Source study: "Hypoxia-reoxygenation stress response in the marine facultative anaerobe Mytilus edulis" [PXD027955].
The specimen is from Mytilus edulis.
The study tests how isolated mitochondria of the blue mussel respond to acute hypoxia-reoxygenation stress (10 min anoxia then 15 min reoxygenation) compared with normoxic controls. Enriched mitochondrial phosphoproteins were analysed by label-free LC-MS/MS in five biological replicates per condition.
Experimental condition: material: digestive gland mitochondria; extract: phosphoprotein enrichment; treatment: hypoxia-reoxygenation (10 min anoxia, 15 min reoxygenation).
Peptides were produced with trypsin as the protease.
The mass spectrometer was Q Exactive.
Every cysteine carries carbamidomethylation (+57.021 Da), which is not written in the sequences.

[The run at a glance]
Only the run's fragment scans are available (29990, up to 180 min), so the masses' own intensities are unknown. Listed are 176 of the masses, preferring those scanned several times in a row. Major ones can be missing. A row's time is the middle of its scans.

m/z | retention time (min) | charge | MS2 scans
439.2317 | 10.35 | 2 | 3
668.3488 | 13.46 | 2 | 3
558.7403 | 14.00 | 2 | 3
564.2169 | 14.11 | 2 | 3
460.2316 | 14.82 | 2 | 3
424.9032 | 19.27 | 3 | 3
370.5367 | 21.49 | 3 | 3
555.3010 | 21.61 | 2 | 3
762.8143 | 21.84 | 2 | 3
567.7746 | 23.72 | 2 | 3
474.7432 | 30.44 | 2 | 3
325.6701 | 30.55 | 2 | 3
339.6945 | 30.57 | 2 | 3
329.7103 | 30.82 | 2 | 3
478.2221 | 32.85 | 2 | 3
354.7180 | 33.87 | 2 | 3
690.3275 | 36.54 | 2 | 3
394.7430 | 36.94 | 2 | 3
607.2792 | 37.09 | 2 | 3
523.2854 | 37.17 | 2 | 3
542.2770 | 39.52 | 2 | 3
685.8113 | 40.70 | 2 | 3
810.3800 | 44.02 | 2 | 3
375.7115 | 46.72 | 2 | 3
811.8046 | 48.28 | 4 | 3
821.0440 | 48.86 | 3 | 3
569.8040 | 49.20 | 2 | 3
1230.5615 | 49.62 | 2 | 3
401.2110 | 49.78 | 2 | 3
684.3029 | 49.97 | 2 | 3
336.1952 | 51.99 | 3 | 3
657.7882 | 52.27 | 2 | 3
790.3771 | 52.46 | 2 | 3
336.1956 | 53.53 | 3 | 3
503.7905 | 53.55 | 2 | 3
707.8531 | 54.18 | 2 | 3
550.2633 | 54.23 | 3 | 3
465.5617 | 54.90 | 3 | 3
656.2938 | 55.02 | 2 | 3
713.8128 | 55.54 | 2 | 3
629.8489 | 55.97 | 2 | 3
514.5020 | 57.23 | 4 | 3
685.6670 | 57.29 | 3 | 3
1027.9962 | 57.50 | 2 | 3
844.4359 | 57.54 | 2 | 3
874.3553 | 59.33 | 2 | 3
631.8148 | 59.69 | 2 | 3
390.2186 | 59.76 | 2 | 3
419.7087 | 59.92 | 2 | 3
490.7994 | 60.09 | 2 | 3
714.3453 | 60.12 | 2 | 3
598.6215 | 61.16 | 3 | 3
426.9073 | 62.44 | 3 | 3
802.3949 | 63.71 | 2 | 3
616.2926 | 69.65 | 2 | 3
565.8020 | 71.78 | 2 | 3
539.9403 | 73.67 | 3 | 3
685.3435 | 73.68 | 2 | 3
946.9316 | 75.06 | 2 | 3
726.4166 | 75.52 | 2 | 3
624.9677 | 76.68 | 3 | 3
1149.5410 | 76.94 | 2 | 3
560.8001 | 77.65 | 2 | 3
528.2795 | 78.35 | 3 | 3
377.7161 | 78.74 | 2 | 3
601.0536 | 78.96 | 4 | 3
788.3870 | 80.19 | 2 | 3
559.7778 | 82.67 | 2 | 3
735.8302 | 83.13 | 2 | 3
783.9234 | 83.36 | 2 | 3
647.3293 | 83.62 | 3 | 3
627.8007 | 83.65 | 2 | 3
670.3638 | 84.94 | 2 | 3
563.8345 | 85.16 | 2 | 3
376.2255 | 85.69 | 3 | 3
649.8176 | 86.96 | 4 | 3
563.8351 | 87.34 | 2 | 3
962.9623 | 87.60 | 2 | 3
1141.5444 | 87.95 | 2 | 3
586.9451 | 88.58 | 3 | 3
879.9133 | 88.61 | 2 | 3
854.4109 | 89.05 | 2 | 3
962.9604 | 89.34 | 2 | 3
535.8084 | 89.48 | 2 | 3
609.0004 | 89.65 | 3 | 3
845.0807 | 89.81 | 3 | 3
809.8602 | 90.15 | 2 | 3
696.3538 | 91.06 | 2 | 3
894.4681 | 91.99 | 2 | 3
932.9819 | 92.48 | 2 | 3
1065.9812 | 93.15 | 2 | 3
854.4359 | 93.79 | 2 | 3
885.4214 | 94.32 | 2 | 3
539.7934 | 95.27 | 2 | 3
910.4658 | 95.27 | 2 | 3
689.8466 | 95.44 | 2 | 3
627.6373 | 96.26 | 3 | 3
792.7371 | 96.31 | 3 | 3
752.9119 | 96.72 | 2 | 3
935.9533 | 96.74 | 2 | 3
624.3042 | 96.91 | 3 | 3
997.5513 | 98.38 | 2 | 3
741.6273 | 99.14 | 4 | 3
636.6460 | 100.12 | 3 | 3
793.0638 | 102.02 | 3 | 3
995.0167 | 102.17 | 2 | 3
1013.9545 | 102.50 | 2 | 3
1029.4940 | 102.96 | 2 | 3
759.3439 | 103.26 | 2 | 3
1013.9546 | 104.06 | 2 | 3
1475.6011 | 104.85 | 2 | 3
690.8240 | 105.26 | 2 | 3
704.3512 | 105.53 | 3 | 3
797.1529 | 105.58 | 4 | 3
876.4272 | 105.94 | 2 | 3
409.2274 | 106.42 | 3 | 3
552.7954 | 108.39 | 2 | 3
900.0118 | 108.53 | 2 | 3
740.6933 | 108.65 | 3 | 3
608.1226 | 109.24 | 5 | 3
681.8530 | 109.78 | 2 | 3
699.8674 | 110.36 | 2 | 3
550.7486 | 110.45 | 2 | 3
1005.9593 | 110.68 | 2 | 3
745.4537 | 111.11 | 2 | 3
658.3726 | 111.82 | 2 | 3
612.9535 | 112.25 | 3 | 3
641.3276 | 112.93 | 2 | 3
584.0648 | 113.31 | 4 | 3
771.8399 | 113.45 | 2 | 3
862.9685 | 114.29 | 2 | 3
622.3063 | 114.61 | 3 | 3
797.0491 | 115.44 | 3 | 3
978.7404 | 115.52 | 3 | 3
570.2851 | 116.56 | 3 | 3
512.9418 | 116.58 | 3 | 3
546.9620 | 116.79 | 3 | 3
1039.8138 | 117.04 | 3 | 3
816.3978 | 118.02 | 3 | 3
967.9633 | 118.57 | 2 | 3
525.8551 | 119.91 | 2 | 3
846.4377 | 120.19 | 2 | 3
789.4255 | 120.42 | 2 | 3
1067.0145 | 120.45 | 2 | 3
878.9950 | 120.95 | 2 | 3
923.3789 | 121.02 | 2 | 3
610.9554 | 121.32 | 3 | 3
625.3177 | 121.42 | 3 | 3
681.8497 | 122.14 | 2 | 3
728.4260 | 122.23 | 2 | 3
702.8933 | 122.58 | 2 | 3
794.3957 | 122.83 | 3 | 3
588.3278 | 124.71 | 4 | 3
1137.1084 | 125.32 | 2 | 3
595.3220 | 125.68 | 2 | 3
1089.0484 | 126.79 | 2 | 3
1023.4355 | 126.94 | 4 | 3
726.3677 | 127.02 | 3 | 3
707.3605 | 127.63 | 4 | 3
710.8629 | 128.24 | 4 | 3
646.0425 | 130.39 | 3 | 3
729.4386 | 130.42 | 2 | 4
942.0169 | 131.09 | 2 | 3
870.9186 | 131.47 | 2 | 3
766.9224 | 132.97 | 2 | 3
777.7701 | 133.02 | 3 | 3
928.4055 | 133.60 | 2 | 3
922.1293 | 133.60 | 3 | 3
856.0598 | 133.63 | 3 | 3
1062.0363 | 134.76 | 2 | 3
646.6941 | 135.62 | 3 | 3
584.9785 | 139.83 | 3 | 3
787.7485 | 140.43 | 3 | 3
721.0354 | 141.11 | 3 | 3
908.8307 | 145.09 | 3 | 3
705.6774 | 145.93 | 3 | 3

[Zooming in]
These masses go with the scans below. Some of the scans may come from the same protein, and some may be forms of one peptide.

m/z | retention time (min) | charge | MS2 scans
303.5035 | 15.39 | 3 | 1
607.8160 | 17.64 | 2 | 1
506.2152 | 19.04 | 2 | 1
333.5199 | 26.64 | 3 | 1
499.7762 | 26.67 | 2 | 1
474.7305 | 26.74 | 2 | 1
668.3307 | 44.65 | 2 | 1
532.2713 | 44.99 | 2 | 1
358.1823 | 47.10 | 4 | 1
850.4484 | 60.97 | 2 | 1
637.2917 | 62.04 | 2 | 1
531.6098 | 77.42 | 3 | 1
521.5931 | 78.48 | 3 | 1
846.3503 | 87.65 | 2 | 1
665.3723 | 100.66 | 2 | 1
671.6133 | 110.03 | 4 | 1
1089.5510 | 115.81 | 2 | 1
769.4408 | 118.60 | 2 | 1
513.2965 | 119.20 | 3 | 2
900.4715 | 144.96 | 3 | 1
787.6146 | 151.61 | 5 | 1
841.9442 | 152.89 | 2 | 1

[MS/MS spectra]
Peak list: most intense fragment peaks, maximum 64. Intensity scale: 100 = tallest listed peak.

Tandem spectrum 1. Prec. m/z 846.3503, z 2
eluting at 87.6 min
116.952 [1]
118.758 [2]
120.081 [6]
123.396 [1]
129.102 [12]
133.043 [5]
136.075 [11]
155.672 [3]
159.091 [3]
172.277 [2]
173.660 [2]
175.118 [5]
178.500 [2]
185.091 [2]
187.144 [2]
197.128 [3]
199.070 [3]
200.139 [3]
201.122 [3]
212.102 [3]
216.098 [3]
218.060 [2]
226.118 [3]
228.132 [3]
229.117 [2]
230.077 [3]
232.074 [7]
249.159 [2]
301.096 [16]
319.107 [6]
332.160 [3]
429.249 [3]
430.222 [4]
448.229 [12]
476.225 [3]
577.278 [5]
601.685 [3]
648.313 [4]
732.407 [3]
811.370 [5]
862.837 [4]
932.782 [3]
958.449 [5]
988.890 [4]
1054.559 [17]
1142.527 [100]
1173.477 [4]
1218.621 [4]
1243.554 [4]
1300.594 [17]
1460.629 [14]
Possible identities:
1. ACCGTPSFYAEWSR [0.99]
Fragment matches:
175.118 y(1)
448.229 y(3)
577.278 y(4)
648.313 y(5)
811.370 y(6)
958.449 y(7)
1142.527 y(9)
1243.554 y(10)
1300.594 y(11)
1460.629 y(12)
232.074 b(2)
430.222 y(3)-H2O
185.091 internal PS
218.060 internal CG
301.096 internal CGT-H2O
319.107 internal CGT
332.160 internal PSF
120.081 Imm-F
133.043 Imm-C(cam)
136.075 Imm-Y
159.091 Imm-W

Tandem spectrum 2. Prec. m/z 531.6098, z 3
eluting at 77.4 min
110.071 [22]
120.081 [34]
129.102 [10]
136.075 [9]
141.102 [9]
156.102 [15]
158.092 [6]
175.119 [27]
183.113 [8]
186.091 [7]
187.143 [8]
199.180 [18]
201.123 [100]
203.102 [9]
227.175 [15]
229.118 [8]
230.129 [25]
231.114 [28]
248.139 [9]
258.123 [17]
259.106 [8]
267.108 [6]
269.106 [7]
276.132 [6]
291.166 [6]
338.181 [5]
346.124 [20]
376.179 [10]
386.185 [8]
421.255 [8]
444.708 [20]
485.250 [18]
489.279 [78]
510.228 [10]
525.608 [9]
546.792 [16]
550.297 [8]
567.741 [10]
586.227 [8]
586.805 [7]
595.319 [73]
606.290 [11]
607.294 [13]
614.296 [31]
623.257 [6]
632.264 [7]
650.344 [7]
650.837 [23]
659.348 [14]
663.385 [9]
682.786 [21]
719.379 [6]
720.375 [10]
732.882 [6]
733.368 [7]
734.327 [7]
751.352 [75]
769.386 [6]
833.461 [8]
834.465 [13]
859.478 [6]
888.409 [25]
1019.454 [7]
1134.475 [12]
Possible identities:
1. QFQPDTGRIEVFR [0.99]
Fragment matches:
175.119 y(1)
421.255 y(3)
550.297 y(4)
663.385 y(5)
489.279 y(8)^2
546.792 y(9)^2
595.319 y(10)^2
659.348 y(11)^2
732.882 y(12)^2
276.132 b(2)
158.092 y(1)-NH3
859.478 y(7)-NH3
586.805 y(10)-NH3^2
650.344 y(11)-H2O^2
650.837 y(11)-NH3^2
258.123 b(2)-H2O
259.106 b(2)-NH3
386.185 b(3)-H2O
248.139 a(2)
525.608 parent-H2O^3
120.081 Imm-F
Probable co-eluting peptide: DITEDMHHEFYR [z=3] - b(2) 229.118, y(2) 338.181, y(3) 485.250, y(4) 614.296, y(5) 751.352, y(6) 888.409, y(7) 1019.454, y(8) 1134.475

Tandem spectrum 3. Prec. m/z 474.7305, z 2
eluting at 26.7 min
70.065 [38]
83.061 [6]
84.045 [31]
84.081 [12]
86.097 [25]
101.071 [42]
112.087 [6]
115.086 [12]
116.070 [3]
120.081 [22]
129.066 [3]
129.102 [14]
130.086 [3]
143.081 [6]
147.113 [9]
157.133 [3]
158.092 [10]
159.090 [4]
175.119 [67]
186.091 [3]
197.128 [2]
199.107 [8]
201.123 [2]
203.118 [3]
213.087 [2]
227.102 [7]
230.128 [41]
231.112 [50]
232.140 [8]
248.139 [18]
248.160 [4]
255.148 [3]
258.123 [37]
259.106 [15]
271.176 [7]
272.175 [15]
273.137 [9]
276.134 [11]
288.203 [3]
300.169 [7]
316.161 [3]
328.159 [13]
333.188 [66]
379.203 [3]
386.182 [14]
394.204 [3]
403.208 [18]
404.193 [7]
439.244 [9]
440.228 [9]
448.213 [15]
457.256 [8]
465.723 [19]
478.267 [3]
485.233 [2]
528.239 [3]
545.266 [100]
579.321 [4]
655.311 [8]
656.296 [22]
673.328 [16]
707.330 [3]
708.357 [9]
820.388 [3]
Against scan 2, this peptide measures about 644.36 Da lighter. The peaks in common include that scan's b(2) and y(1). Moved by the same mass, divided by the ion's charge: scan 2's y(10)^2 to 273.137 (y(5)^2 here).
Possible identities:
1. QFQPDTGR [0.99]
Fragment matches:
175.119 y(1)
232.140 y(2)
333.188 y(3)
448.213 y(4)
545.266 y(5)
273.137 y(5)^2
673.328 y(6)
820.388 y(7)
276.134 b(2)
404.193 b(3)
158.092 y(1)-NH3
316.161 y(3)-NH3
528.239 y(5)-NH3
655.311 y(6)-H2O
656.296 y(6)-NH3
328.159 y(6)-H2O^2
258.123 b(2)-H2O
259.106 b(2)-NH3
386.182 b(3)-H2O
101.071 a(1)
248.139 a(2)
465.723 parent-H2O^2
213.087 internal PD
70.065 Imm-P
84.045 Imm-Q-NH3
112.087 Imm-R-NH3
120.081 Imm-F

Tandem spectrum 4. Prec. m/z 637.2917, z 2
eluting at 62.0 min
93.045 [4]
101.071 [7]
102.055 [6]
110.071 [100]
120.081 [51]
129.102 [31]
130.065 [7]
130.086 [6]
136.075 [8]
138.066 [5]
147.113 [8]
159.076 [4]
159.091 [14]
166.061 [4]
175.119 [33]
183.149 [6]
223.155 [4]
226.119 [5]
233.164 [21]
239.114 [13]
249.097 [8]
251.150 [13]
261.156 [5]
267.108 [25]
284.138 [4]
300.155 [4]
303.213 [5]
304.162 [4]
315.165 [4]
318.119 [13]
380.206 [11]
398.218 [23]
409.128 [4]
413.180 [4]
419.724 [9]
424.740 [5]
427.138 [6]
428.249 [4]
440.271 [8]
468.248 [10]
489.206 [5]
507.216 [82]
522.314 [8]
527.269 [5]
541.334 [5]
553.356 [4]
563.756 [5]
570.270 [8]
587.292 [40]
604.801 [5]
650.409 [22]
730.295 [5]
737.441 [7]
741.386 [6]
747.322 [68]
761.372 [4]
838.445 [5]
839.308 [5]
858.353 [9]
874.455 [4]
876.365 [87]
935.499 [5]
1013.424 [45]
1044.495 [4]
Possible identities:
1. FLHECPWER [0.99]
Fragment matches:
175.119 y(1)
304.162 y(2)
587.292 y(4)
747.322 y(5)
876.365 y(6)
1013.424 y(7)
507.216 y(7)^2
563.756 y(8)^2
261.156 b(2)
398.218 b(3)
570.270 y(4)-NH3
730.295 y(5)-NH3
858.353 y(6)-H2O
380.206 b(3)-H2O
233.164 a(2)
223.155 internal LH-CO
239.114 internal HE-CO
249.097 internal HE-H2O
251.150 internal LH
267.108 internal HE
284.138 internal PW
409.128 internal HEC-H2O
413.180 internal PWE
427.138 internal HEC
102.055 Imm-E
110.071 Imm-H
120.081 Imm-F
159.091 Imm-W

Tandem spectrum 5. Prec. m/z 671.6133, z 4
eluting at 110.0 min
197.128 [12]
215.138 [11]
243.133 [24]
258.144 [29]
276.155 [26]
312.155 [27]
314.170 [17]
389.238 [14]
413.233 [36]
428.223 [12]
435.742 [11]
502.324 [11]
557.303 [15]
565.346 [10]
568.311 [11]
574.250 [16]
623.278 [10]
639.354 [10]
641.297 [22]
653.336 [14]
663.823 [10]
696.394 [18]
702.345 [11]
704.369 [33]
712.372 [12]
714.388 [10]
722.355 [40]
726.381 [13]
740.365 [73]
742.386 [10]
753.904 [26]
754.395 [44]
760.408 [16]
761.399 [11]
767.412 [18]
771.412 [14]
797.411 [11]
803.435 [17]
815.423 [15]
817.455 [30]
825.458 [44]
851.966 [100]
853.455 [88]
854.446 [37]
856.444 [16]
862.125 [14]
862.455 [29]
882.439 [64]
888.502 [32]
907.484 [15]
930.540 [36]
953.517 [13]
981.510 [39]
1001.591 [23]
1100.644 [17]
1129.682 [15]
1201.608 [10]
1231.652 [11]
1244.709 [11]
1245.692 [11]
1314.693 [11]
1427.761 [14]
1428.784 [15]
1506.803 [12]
Possible identities:
1. VN[Deamidated]GRPGASLQPVDFDKIKEELIEK [0.95]
Fragment matches:
276.155 y(2)
389.238 y(3)
502.324 y(4)
760.408 y(6)
888.502 y(7)
1001.591 y(8)
1129.682 y(9)
565.346 y(9)^2
1244.709 y(10)
696.394 y(11)^2
1506.803 y(12)
753.904 y(12)^2
803.435 y(13)^2
851.966 y(14)^2
568.311 y(14)^3
862.125 y(23)^3
428.223 b(4)
653.336 b(7)
740.365 b(8)
853.455 b(9)
981.510 b(10)
258.144 y(2)-H2O
742.386 y(6)-H2O
907.484 y(15)-NH3^2
722.355 b(8)-H2O
953.517 b(18)-H2O^2
712.372 a(8)
825.458 a(9)
197.128 internal PV
215.138 internal EL-CO
243.133 internal EL
312.155 internal PVD
574.250 internal PVDFD
702.345 internal PVDFDK
862.455 y(23)^3 isotope

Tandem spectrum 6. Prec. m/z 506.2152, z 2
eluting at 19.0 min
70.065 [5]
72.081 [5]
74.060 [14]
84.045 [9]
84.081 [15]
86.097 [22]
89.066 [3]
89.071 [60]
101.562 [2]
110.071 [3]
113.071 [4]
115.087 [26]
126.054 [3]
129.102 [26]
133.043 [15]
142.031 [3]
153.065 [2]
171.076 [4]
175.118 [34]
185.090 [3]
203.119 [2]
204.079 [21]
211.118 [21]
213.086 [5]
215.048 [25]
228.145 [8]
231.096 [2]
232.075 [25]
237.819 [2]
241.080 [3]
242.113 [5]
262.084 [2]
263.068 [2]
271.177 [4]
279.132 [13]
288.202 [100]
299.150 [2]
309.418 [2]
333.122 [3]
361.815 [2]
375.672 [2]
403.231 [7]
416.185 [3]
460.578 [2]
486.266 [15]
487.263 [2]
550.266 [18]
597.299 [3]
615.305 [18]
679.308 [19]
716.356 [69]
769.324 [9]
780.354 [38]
Possible identities:
1. ACTEM[Oxidation]DIR [0.99]
Fragment matches:
175.118 y(1)
288.202 y(2)
403.231 y(3)
550.266 y(4)
679.308 y(5)
780.354 y(6)
232.075 b(2)
333.122 b(3)
271.177 y(2)-NH3
486.266 y(4)-CH4SO
615.305 y(5)-CH4SO
716.356 y(6)-CH4SO
204.079 a(2)
213.086 internal TE-H2O
231.096 internal TE
262.084 internal CT
263.068 internal M[Oxidation]D
74.060 Imm-T
84.045 Imm-E-H2O
86.097 Imm-L/I
133.043 Imm-C(cam)

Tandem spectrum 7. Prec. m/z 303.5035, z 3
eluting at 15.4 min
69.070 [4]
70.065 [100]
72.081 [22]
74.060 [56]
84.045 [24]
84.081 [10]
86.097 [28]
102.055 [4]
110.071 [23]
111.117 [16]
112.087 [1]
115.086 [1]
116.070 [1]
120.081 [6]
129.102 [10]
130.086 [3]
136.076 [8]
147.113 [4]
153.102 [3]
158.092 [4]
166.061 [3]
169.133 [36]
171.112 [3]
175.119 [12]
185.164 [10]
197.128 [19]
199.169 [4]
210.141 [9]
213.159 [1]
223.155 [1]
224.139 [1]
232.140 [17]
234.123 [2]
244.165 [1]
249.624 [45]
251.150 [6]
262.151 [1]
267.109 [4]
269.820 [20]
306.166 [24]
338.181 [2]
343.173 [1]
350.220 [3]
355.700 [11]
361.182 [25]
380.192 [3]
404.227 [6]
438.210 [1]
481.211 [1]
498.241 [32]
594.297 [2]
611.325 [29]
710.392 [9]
Possible identities:
1. TPVLHEGR [0.99]
Fragment matches:
175.119 y(1)
232.140 y(2)
361.182 y(3)
498.241 y(4)
249.624 y(4)^2
611.325 y(5)
306.166 y(5)^2
710.392 y(6)
355.700 y(6)^2
404.227 y(7)^2
269.820 y(7)^3
158.092 y(1)-NH3
343.173 y(3)-H2O
481.211 y(4)-NH3
594.297 y(5)-NH3
74.060 a(1)
171.112 a(2)
169.133 internal PV-CO
185.164 internal VL-CO
197.128 internal PV
213.159 internal VL
223.155 internal LH-CO
251.150 internal LH
267.109 internal HE
350.220 internal VLH
380.192 internal LHE
70.065 Imm-P
72.081 Imm-V
84.045 Imm-E-H2O
86.097 Imm-L/I
102.055 Imm-E
110.071 Imm-H
112.087 Imm-R-NH3

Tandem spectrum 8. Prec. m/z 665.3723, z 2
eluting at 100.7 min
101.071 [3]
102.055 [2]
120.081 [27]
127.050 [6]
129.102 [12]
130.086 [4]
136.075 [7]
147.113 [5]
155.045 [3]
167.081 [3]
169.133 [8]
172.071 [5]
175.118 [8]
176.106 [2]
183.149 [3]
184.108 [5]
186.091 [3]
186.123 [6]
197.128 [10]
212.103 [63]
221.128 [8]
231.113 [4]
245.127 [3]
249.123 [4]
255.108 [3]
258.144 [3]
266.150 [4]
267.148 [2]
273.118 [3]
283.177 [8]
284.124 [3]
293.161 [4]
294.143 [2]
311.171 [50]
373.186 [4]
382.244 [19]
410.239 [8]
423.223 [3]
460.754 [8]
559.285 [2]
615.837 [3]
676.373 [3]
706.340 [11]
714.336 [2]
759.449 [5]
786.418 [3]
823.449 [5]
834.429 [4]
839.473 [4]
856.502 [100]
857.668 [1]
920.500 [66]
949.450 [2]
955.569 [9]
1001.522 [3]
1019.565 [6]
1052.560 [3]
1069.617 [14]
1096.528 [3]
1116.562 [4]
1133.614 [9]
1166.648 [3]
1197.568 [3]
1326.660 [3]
Possible identities:
1. VPNVPFQM[Oxidation]LLR [0.99]
Fragment matches:
175.118 y(1)
676.373 y(5)
823.449 y(6)
920.500 y(7)
460.754 y(7)^2
1019.565 y(8)
1133.614 y(9)
615.837 y(10)^2
197.128 b(2)
311.171 b(3)
410.239 b(4)
759.449 y(6)-CH4SO
856.502 y(7)-CH4SO
955.569 y(8)-CH4SO
1069.617 y(9)-CH4SO
293.161 b(3)-H2O
294.143 b(3)-NH3
169.133 a(2)
283.177 a(3)
382.244 a(4)
373.186 internal PFQ
101.071 Imm-Q
120.081 Imm-F

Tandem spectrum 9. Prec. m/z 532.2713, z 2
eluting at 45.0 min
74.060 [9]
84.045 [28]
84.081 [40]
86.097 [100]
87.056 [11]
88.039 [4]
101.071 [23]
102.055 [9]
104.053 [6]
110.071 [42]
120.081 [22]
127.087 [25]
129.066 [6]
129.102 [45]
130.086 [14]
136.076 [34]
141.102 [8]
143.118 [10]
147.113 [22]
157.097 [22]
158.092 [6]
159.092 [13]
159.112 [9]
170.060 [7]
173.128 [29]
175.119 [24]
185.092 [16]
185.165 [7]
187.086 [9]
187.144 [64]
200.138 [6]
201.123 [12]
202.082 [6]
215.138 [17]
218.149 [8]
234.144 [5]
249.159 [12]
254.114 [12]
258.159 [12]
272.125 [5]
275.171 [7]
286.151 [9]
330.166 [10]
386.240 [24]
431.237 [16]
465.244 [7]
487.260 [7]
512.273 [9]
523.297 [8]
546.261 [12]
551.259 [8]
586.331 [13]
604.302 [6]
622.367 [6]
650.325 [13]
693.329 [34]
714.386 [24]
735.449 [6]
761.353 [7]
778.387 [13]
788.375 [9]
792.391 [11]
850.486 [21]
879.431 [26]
Possible identities:
1. SPSLNHGHSK [0.50]
Fragment matches:
147.113 y(1)
234.144 y(2)
879.431 y(8)
185.092 b(2)
272.125 b(3)
693.329 b(7)
129.102 y(1)-H2O
130.086 y(1)-NH3
254.114 b(3)-H2O
157.097 a(2)
84.081 Imm-K-NH3
86.097 Imm-L/I
87.056 Imm-N
110.071 Imm-H

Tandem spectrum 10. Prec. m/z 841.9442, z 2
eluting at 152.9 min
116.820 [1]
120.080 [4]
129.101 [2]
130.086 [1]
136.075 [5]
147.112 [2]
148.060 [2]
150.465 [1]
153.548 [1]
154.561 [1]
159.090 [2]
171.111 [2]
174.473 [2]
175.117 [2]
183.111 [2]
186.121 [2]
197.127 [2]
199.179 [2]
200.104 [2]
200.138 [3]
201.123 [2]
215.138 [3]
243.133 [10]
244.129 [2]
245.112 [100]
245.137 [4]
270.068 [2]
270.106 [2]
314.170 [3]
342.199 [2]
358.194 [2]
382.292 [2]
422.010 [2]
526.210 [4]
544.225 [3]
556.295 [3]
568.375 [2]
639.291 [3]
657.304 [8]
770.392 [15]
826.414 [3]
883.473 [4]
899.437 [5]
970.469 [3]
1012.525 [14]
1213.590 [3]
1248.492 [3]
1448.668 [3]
Possible identities:
1. IEGEDLLLEIEALPE [0.99]
Fragment matches:
148.060 y(1)
245.112 y(2)
358.194 y(3)
243.133 b(2)
544.225 b(5)
657.304 b(6)
770.392 b(7)
883.473 b(8)
1012.525 b(9)
526.210 b(5)-H2O
639.291 b(6)-H2O
215.138 a(2)
314.170 internal IEA
342.199 internal DLL

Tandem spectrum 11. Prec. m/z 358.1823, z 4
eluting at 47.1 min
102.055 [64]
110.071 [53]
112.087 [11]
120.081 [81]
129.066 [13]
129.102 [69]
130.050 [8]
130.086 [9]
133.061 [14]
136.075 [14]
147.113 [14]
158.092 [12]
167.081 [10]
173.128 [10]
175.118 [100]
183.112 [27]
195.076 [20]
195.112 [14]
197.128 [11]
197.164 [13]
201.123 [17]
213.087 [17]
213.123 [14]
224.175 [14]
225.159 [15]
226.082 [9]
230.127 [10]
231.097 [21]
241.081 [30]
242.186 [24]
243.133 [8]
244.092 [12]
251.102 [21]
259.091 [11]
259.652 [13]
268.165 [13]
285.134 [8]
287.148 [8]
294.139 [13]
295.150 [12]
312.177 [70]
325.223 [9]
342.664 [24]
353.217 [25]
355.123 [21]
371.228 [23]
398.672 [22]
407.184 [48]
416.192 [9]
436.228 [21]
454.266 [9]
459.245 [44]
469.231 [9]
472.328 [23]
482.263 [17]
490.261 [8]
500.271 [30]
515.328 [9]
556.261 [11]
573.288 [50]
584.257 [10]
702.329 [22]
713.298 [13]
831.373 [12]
Possible identities:
1. KLEEVEENFHR [0.99]
Fragment matches:
175.118 y(1)
312.177 y(2)
459.245 y(3)
230.127 y(3)^2
573.288 y(4)
287.148 y(4)^2
702.329 y(5)
831.373 y(6)
416.192 y(6)^2
242.186 b(2)
371.228 b(3)
500.271 b(4)
158.092 y(1)-NH3
295.150 y(2)-NH3
556.261 y(4)-NH3
342.664 y(5)-H2O^2
407.184 y(6)-H2O^2
224.175 b(2)-H2O
225.159 b(2)-NH3
353.217 b(3)-H2O
482.263 b(4)-H2O
226.082 internal EN-H2O
231.097 internal EE-CO
241.081 internal EE-H2O
243.133 internal LE
244.092 internal EN
259.091 internal EE
285.134 internal FH
102.055 Imm-E
110.071 Imm-H
112.087 Imm-R-NH3
120.081 Imm-F

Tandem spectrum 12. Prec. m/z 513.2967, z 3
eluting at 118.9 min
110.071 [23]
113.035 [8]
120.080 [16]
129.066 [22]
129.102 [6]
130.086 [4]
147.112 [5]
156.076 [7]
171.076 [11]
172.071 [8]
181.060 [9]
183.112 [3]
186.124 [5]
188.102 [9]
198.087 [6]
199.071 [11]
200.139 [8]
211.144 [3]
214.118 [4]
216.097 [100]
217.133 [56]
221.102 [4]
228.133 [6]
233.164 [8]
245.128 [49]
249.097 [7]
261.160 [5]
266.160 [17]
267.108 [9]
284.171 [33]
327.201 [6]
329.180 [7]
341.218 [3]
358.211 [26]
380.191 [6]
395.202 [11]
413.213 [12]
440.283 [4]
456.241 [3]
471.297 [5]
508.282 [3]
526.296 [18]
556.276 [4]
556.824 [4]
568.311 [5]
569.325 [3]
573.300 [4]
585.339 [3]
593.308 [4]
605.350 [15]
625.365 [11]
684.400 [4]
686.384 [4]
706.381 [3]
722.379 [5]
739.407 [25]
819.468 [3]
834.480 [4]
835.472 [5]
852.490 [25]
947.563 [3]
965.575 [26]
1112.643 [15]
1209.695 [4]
Possible identities:
1. TNIPFLLNVLEHK [0.99]
Fragment matches:
147.112 y(1)
284.171 y(2)
413.213 y(3)
526.296 y(4)
625.365 y(5)
739.407 y(6)
852.490 y(7)
965.575 y(8)
1112.643 y(9)
556.824 y(9)^2
1209.695 y(10)
605.350 y(10)^2
216.097 b(2)
329.180 b(3)
573.300 b(5)
686.384 b(6)
129.102 y(1)-H2O
130.086 y(1)-NH3
266.160 y(2)-H2O
395.202 y(3)-H2O
508.282 y(4)-H2O
722.379 y(6)-NH3
834.480 y(7)-H2O
835.472 y(7)-NH3
947.563 y(8)-H2O
198.087 b(2)-H2O
199.071 b(2)-NH3
556.276 b(5)-NH3
188.102 a(2)
186.124 internal NV-CO
200.139 internal NI-CO
211.144 internal IP
214.118 internal NV
217.133 internal PF-CO
228.133 internal NI
233.164 internal FL-CO
245.128 internal PF
249.097 internal EH-H2O
261.160 internal FL
267.108 internal EH
327.201 internal LNV
341.218 internal LLN
358.211 internal IPF
380.191 internal LEH
440.283 internal LLNV
456.241 internal NVLE
471.297 internal IPFL
585.339 internal PFLLN
110.071 Imm-H
120.080 Imm-F

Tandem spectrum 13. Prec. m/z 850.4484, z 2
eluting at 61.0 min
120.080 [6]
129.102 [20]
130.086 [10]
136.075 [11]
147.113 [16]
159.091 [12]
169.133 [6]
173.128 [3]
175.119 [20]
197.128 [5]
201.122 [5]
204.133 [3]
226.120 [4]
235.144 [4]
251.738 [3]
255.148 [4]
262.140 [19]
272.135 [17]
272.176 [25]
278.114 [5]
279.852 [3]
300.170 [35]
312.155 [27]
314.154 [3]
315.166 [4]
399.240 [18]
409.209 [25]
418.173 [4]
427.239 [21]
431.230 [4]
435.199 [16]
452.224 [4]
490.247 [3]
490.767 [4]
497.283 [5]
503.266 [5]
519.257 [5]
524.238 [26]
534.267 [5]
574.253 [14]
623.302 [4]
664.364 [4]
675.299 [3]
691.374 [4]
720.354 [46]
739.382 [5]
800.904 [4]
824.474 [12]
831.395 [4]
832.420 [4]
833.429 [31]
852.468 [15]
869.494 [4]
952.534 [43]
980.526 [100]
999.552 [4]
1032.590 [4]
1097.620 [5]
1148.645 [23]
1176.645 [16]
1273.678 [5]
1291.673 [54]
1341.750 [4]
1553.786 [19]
Possible identities:
1. VNGRPGASLQPVDFDK [0.90]
Fragment matches:
147.113 y(1)
262.140 y(2)
409.209 y(3)
524.238 y(4)
623.302 y(5)
720.354 y(6)
800.904 y(15)^2
427.239 b(4)
739.382 b(8)
852.468 b(9)
980.526 b(10)
490.767 b(10)^2
1176.645 b(12)
1291.673 b(13)
129.102 y(1)-H2O
130.086 y(1)-NH3
831.395 y(7)-NH3
824.474 a(9)
952.534 a(10)
1148.645 a(12)
169.133 internal PV-CO
173.128 internal SL-CO
197.128 internal PV
201.122 internal SL
226.120 internal QP
312.155 internal PVD
574.253 internal PVDFD
120.080 Imm-F

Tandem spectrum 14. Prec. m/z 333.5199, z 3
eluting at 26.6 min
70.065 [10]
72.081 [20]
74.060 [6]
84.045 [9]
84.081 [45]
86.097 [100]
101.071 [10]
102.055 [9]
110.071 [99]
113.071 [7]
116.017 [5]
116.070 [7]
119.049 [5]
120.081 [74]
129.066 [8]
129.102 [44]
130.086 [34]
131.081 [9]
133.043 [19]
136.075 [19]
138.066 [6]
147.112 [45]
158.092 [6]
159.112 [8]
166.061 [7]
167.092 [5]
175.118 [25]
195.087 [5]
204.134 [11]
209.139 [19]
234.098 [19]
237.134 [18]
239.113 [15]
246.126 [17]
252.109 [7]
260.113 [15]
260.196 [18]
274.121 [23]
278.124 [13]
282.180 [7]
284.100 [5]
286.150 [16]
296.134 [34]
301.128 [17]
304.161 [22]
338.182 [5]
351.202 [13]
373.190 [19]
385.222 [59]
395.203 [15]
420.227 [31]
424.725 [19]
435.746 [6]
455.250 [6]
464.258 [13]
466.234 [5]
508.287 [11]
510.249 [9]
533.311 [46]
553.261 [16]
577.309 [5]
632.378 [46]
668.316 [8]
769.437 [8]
Possible identities:
1. AGTHVLCIK [0.99]
Fragment matches:
147.112 y(1)
74.060 y(1)^2
260.196 y(2)
420.227 y(3)
533.311 y(4)
632.378 y(5)
769.437 y(6)
385.222 y(6)^2
435.746 y(7)^2
464.258 y(8)^2
129.066 b(2)
129.102 y(1)-H2O
130.086 y(1)-NH3
455.250 y(8)-H2O^2
101.071 a(2)
209.139 internal HV-CO
237.134 internal HV
239.113 internal TH
246.126 internal LC-CO
274.121 internal LC
278.124 internal GTH-H2O
296.134 internal GTH
338.182 internal THV
373.190 internal VLC
395.203 internal GTHV
510.249 internal HVLC
72.081 Imm-V
84.081 Imm-K-NH3
86.097 Imm-L/I
110.071 Imm-H
133.043 Imm-C(cam)

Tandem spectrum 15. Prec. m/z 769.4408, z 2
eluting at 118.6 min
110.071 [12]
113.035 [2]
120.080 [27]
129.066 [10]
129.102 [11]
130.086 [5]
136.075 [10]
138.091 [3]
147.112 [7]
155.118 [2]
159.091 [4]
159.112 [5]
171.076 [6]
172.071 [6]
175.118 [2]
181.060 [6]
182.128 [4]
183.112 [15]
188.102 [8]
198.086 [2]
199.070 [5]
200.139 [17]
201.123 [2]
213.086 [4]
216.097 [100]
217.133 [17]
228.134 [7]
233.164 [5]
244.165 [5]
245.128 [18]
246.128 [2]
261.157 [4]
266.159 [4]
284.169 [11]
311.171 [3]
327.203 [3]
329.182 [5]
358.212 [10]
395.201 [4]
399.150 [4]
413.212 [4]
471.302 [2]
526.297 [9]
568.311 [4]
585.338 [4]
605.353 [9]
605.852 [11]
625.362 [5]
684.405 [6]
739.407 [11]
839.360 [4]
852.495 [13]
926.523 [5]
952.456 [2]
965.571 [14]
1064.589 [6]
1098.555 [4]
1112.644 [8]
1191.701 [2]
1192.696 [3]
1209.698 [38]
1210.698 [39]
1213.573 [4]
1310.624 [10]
The same neutral mass as scan 12, in a different charge state and at about the same time. Recurring here: scan 12's y(4), y(5), y(6), y(7), y(8), y(9), y(10) and y(10)^2.
Possible identities:
1. TNIPFLLNVLEHK [0.99]
Fragment matches:
147.112 y(1)
284.169 y(2)
413.212 y(3)
526.297 y(4)
625.362 y(5)
739.407 y(6)
852.495 y(7)
965.571 y(8)
1112.644 y(9)
1209.698 y(10)
605.353 y(10)^2
216.097 b(2)
329.182 b(3)
129.102 y(1)-H2O
130.086 y(1)-NH3
266.159 y(2)-H2O
395.201 y(3)-H2O
1191.701 y(10)-H2O
198.086 b(2)-H2O
199.070 b(2)-NH3
311.171 b(3)-H2O
188.102 a(2)
200.139 internal NI-CO
217.133 internal PF-CO
228.134 internal NI
233.164 internal FL-CO
245.128 internal PF
261.157 internal FL
327.203 internal LNV
358.212 internal IPF
585.338 internal PFLLN
684.405 internal PFLLNV
110.071 Imm-H
120.080 Imm-F
605.852 y(10)^2 isotope
1192.696 y(10)-H2O isotope
1210.698 y(10) isotope

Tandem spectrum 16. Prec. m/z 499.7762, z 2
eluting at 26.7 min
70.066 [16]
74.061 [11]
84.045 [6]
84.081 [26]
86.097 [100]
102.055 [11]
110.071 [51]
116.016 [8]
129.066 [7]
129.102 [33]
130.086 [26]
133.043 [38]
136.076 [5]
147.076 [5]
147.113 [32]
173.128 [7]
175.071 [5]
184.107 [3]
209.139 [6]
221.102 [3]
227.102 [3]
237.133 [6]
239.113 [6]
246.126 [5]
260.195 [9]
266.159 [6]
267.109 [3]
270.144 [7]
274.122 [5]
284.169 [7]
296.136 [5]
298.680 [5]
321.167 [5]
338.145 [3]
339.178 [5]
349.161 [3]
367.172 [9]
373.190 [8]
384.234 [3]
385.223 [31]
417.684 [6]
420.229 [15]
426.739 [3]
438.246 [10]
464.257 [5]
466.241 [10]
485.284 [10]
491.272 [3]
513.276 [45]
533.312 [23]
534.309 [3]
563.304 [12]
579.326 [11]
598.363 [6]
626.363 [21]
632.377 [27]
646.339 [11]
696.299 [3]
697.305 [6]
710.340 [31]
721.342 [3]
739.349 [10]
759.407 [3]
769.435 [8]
Same neutral mass as scan 14, at another charge and at about the same time. Recurring here: scan 14's y(1), y(2), y(3), y(4), y(5), y(6), y(6)^2 and y(8)^2.
Possible identities:
1. AGTHVLCIK [0.99]
Fragment matches:
147.113 y(1)
260.195 y(2)
420.229 y(3)
533.312 y(4)
632.377 y(5)
769.435 y(6)
385.223 y(6)^2
464.257 y(8)^2
129.066 b(2)
367.172 b(4)
466.241 b(5)
579.326 b(6)
739.349 b(7)
129.102 y(1)-H2O
130.086 y(1)-NH3
426.739 y(7)-H2O^2
349.161 b(4)-H2O
721.342 b(7)-H2O
339.178 a(4)
438.246 a(5)
209.139 internal HV-CO
221.102 internal TH-H2O
237.133 internal HV
239.113 internal TH
246.126 internal LC-CO
274.122 internal LC
296.136 internal GTH
373.190 internal VLC
74.061 Imm-T
84.081 Imm-K-NH3
86.097 Imm-L/I
110.071 Imm-H
133.043 Imm-C(cam)

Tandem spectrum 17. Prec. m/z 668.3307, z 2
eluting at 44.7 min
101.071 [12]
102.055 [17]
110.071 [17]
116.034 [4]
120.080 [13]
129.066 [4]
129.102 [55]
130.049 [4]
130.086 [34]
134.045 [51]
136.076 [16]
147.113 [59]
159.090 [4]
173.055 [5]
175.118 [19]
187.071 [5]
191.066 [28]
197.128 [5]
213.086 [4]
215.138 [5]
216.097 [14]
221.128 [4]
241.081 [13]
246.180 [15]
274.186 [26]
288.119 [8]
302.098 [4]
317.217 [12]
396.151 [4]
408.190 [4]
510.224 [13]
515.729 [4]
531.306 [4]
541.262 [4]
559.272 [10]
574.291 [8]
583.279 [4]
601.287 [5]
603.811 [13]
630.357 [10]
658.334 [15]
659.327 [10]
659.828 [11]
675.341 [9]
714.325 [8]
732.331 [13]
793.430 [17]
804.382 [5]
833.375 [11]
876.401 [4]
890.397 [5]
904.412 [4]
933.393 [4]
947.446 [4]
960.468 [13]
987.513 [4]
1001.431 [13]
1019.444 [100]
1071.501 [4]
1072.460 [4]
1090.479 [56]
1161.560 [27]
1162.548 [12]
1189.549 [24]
Possible identities:
1. EIRDSMTADAVK [0.99]
Fragment matches:
147.113 y(1)
246.180 y(2)
317.217 y(3)
603.811 y(11)^2
601.287 b(5)
732.331 b(6)
833.375 b(7)
904.412 b(8)
1019.444 b(9)
510.224 b(9)^2
1090.479 b(10)
1189.549 b(11)
129.102 y(1)-H2O
130.086 y(1)-NH3
804.382 y(8)-H2O
583.279 b(5)-H2O
714.325 b(6)-H2O
408.190 b(7)-H2O^2
1001.431 b(9)-H2O
1072.460 b(10)-H2O
102.055 a(1)
215.138 a(2)
1161.560 a(11)
659.327 parent-H2O^2
187.071 internal AD
288.119 internal TAD
659.828 parent-H2O^2 isotope

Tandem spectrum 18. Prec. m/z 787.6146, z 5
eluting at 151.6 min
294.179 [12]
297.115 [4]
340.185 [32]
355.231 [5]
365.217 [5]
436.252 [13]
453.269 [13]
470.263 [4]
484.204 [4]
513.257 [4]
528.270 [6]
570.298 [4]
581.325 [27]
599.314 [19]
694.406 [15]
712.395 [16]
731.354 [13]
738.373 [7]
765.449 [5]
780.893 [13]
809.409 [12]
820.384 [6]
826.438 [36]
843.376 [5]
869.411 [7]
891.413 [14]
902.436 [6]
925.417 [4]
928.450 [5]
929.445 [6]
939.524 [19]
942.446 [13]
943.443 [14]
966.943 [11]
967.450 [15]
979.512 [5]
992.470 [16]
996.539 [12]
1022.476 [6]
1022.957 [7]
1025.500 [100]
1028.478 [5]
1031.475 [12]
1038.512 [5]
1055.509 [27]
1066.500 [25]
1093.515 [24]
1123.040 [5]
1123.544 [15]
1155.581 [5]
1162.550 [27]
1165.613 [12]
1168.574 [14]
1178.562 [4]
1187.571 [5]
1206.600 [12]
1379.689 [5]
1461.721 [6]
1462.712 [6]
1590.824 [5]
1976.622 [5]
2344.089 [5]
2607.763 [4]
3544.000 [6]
Possible identities:
1. GLPPVAAYLNIPEIIQIAQENEVDAIHPGYGFLSER [0.90]
Fragment matches:
928.450 y(8)
1025.500 y(9)
513.257 y(9)^2
1162.550 y(10)
1461.721 y(13)
731.354 y(13)^2
780.893 y(14)^2
902.436 y(16)^2
966.943 y(17)^2
1066.500 y(19)^2
1123.040 y(20)^2
365.217 b(4)
996.539 b(10)
1022.476 y(18)-NH3^2
1178.562 y(21)-NH3^2
979.512 b(10)-NH3
294.179 internal PPV
340.185 internal IPE
355.231 internal IIQ
436.252 internal PPVAA
453.269 internal IPEI
581.325 internal PEIIQ
599.314 internal PPVAAY
694.406 internal PEIIQI
929.445 y(8) isotope
967.450 y(17)^2 isotope
1462.712 y(13) isotope

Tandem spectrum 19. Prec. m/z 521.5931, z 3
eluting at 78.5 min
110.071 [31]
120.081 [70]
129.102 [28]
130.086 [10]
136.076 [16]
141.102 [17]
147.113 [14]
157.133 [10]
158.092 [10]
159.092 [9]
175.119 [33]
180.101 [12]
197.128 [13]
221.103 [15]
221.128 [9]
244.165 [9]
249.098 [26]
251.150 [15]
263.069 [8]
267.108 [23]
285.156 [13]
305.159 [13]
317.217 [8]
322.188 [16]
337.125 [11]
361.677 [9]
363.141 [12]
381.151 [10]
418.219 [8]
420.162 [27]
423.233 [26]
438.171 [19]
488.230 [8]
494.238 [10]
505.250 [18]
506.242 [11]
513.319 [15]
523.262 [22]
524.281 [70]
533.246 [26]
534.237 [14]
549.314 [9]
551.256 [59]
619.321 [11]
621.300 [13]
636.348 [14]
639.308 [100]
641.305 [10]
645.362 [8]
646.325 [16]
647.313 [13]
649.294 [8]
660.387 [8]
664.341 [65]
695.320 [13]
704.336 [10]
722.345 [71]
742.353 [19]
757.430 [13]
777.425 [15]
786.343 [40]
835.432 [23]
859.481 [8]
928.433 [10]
Possible identities:
1. EHNGLLLM[Oxidation]DTTFR [0.99]
Fragment matches:
175.119 y(1)
322.188 y(2)
423.233 y(3)
524.281 y(4)
639.308 y(5)
786.343 y(6)
267.108 b(2)
381.151 b(3)
438.171 b(4)
551.256 b(5)
664.341 b(6)
777.425 b(7)
621.300 b(11)^2
158.092 y(1)-NH3
305.159 y(2)-NH3
722.345 y(6)-CH4SO
835.432 y(7)-CH4SO
249.098 b(2)-H2O
363.141 b(3)-H2O
420.162 b(4)-H2O
533.246 b(5)-H2O
646.325 b(6)-H2O
647.313 b(6)-NH3
523.262 a(5)
636.348 a(6)
263.069 internal M[Oxidation]D
285.156 internal NGL
110.071 Imm-H
120.081 Imm-F

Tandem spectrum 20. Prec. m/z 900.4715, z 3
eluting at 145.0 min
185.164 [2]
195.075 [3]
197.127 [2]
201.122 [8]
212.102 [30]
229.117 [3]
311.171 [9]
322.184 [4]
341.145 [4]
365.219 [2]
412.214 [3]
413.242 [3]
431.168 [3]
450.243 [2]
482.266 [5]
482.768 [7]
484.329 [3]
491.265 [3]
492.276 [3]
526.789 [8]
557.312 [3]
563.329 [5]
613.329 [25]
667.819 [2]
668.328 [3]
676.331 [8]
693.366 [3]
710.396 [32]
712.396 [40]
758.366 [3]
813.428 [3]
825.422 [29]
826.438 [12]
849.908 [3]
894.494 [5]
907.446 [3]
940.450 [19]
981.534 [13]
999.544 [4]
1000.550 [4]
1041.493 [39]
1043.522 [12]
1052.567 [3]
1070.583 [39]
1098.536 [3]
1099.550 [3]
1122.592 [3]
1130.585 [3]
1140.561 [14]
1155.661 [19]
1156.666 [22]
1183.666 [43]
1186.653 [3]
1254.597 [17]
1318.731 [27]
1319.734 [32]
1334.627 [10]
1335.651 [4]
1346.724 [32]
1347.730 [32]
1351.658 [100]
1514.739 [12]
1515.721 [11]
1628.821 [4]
Possible identities:
1. IREVDVLSSALYPNVTDDFLQFR isolated at M+2 [0.99]
Fragment matches:
322.184 y(2)
450.243 y(3)
563.329 y(4)
710.396 y(5)
825.422 y(6)
940.450 y(7)
1041.493 y(8)
1140.561 y(9)
1254.597 y(10)
1351.658 y(11)
676.331 y(11)^2
1514.739 y(12)
613.329 b(5)
712.396 b(6)
413.242 b(7)^2
999.544 b(9)
1070.583 b(10)
1183.666 b(11)
1346.724 b(12)
693.366 y(5)-NH3
1334.627 y(11)-NH3
667.819 y(11)-NH3^2
894.494 b(8)-H2O
981.534 b(9)-H2O
491.265 b(9)-H2O^2
1052.567 b(10)-H2O
526.789 b(10)-H2O^2
1155.661 a(11)
1318.731 a(12)
201.122 internal LS
212.102 internal PN
229.117 internal EV
311.171 internal PNV
1000.550 b(9) isotope
1156.666 a(11) isotope
1319.734 a(12) isotope
1347.730 b(12) isotope

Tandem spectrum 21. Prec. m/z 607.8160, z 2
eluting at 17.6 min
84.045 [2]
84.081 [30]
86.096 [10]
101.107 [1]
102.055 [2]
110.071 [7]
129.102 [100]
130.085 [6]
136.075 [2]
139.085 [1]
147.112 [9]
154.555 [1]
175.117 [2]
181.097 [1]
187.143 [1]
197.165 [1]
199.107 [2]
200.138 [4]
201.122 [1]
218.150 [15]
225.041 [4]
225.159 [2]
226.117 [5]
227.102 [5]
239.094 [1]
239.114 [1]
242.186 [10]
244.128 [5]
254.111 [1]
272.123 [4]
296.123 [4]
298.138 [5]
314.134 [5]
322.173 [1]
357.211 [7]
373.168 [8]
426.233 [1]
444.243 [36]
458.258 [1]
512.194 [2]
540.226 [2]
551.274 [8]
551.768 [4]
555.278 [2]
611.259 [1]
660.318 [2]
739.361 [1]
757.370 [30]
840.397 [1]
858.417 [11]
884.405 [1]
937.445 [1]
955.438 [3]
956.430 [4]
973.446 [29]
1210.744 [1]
Possible identities:
1. LKDTPSEPEAK [0.99]
Fragment matches:
147.112 y(1)
218.150 y(2)
444.243 y(4)
660.318 y(6)
757.370 y(7)
858.417 y(8)
973.446 y(9)
551.274 y(10)^2
242.186 b(2)
357.211 b(3)
458.258 b(4)
129.102 y(1)-H2O
130.085 y(1)-NH3
200.138 y(2)-H2O
201.122 y(2)-NH3
426.233 y(4)-H2O
555.278 y(5)-H2O
739.361 y(7)-H2O
840.397 y(8)-H2O
955.438 y(9)-H2O
225.159 b(2)-NH3
181.097 internal TP-H2O
199.107 internal TP
227.102 internal EP
244.128 internal KD
296.123 internal DTP-H2O
298.138 internal PEA
314.134 internal DTP
540.226 internal PSEPE
84.045 Imm-E-H2O
84.081 Imm-K-NH3
86.096 Imm-L/I
101.107 Imm-K
102.055 Imm-E

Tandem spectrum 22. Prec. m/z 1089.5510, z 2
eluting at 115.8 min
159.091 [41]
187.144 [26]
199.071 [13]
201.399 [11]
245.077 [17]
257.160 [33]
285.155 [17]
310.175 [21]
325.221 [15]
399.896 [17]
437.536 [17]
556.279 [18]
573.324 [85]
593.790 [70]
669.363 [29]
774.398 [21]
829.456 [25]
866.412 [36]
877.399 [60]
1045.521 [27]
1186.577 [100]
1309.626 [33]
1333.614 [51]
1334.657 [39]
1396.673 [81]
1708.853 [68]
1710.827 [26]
Possible identities:
1. AGGVIEAAISYTGDVSNPSLEK [0.90]
Fragment matches:
573.324 y(5)
774.398 y(7)
1045.521 y(10)
1309.626 y(12)
1396.673 y(13)
285.155 b(4)
669.363 b(8)
257.160 a(4)

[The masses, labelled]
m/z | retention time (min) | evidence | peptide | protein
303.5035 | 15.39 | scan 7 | TPVLHEGR | DNASE2 (A0A8S3TYD3)
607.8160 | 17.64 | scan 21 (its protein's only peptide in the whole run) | LKDTPSEPEAK | RAB6A (A0A8S3SRC9) (rests on one peptide)
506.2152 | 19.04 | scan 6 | ACTEM[Oxidation]DIR | pyruvate carboxylase (A0A8S3RTJ0)
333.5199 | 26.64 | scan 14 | AGTHVLCIK | pyruvate carboxylase (A0A8S3RTJ0)
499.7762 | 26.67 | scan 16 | AGTHVLCIK | pyruvate carboxylase (A0A8S3RTJ0)
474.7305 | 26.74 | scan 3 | QFQPDTGR | pyruvate carboxylase (A0A8S3RTJ0)
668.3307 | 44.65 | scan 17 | EIRDSMTADAVK | pyruvate carboxylase (A0A8S3RTJ0)
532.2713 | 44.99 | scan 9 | SPSLNHGHSK (only a guess) | DNASE2 (A0A8S3TYD3), if the peptide is right
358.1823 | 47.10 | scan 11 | KLEEVEENFHR | pyruvate carboxylase (A0A8S3RTJ0)
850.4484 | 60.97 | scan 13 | VNGRPGASLQPVDFDK | pyruvate carboxylase (A0A8S3RTJ0)
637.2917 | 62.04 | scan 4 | FLHECPWER | pyruvate carboxylase (A0A8S3RTJ0)
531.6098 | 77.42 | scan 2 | QFQPDTGRIEVFR | pyruvate carboxylase (A0A8S3RTJ0)
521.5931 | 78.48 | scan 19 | EHNGLLLM[Oxidation]DTTFR | pyruvate carboxylase (A0A8S3RTJ0)
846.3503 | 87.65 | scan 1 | ACCGTPSFYAEWSR | DAGL (A0A8S3Q2L2)
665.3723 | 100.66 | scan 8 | VPNVPFQM[Oxidation]LLR | pyruvate carboxylase (A0A8S3RTJ0)
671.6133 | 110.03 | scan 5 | VN[Deamidated]GRPGASLQPVDFDKIKEELIEK | pyruvate carboxylase (A0A8S3RTJ0)
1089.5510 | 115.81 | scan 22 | AGGVIEAAISYTGDVSNPSLEK | pyruvate carboxylase (A0A8S3RTJ0)
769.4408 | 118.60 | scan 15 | TNIPFLLNVLEHK | pyruvate carboxylase (A0A8S3RTJ0)
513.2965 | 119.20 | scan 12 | TNIPFLLNVLEHK | pyruvate carboxylase (A0A8S3RTJ0)
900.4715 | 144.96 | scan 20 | IREVDVLSSALYPNVTDDFLQFR isolated at M+2 | pyruvate carboxylase (A0A8S3RTJ0)
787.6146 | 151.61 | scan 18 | GLPPVAAYLNIPEIIQIAQENEVDAIHPGYGFLSER | pyruvate carboxylase (A0A8S3RTJ0)
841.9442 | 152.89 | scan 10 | IEGEDLLLEIEALPE | pyruvate carboxylase (A0A8S3RTJ0)

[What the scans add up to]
- Scans 2, 3, 4, 5, 6, 8, 10, 11, 12, 13, 14, 15, 16, 17, 18, 19, 20 and 22: 16 peptides of pyruvate carboxylase (MEDL_25754, A0A8S3RTJ0). These scans cover residues 70-77, 104-139, 224-234, 301-312, 401-413, 472-484, 604-616, 663-671, 679-689, 741-762, 778-786, 1029-1052, 1057-1079 and 1223-1237 of its 1237 residues.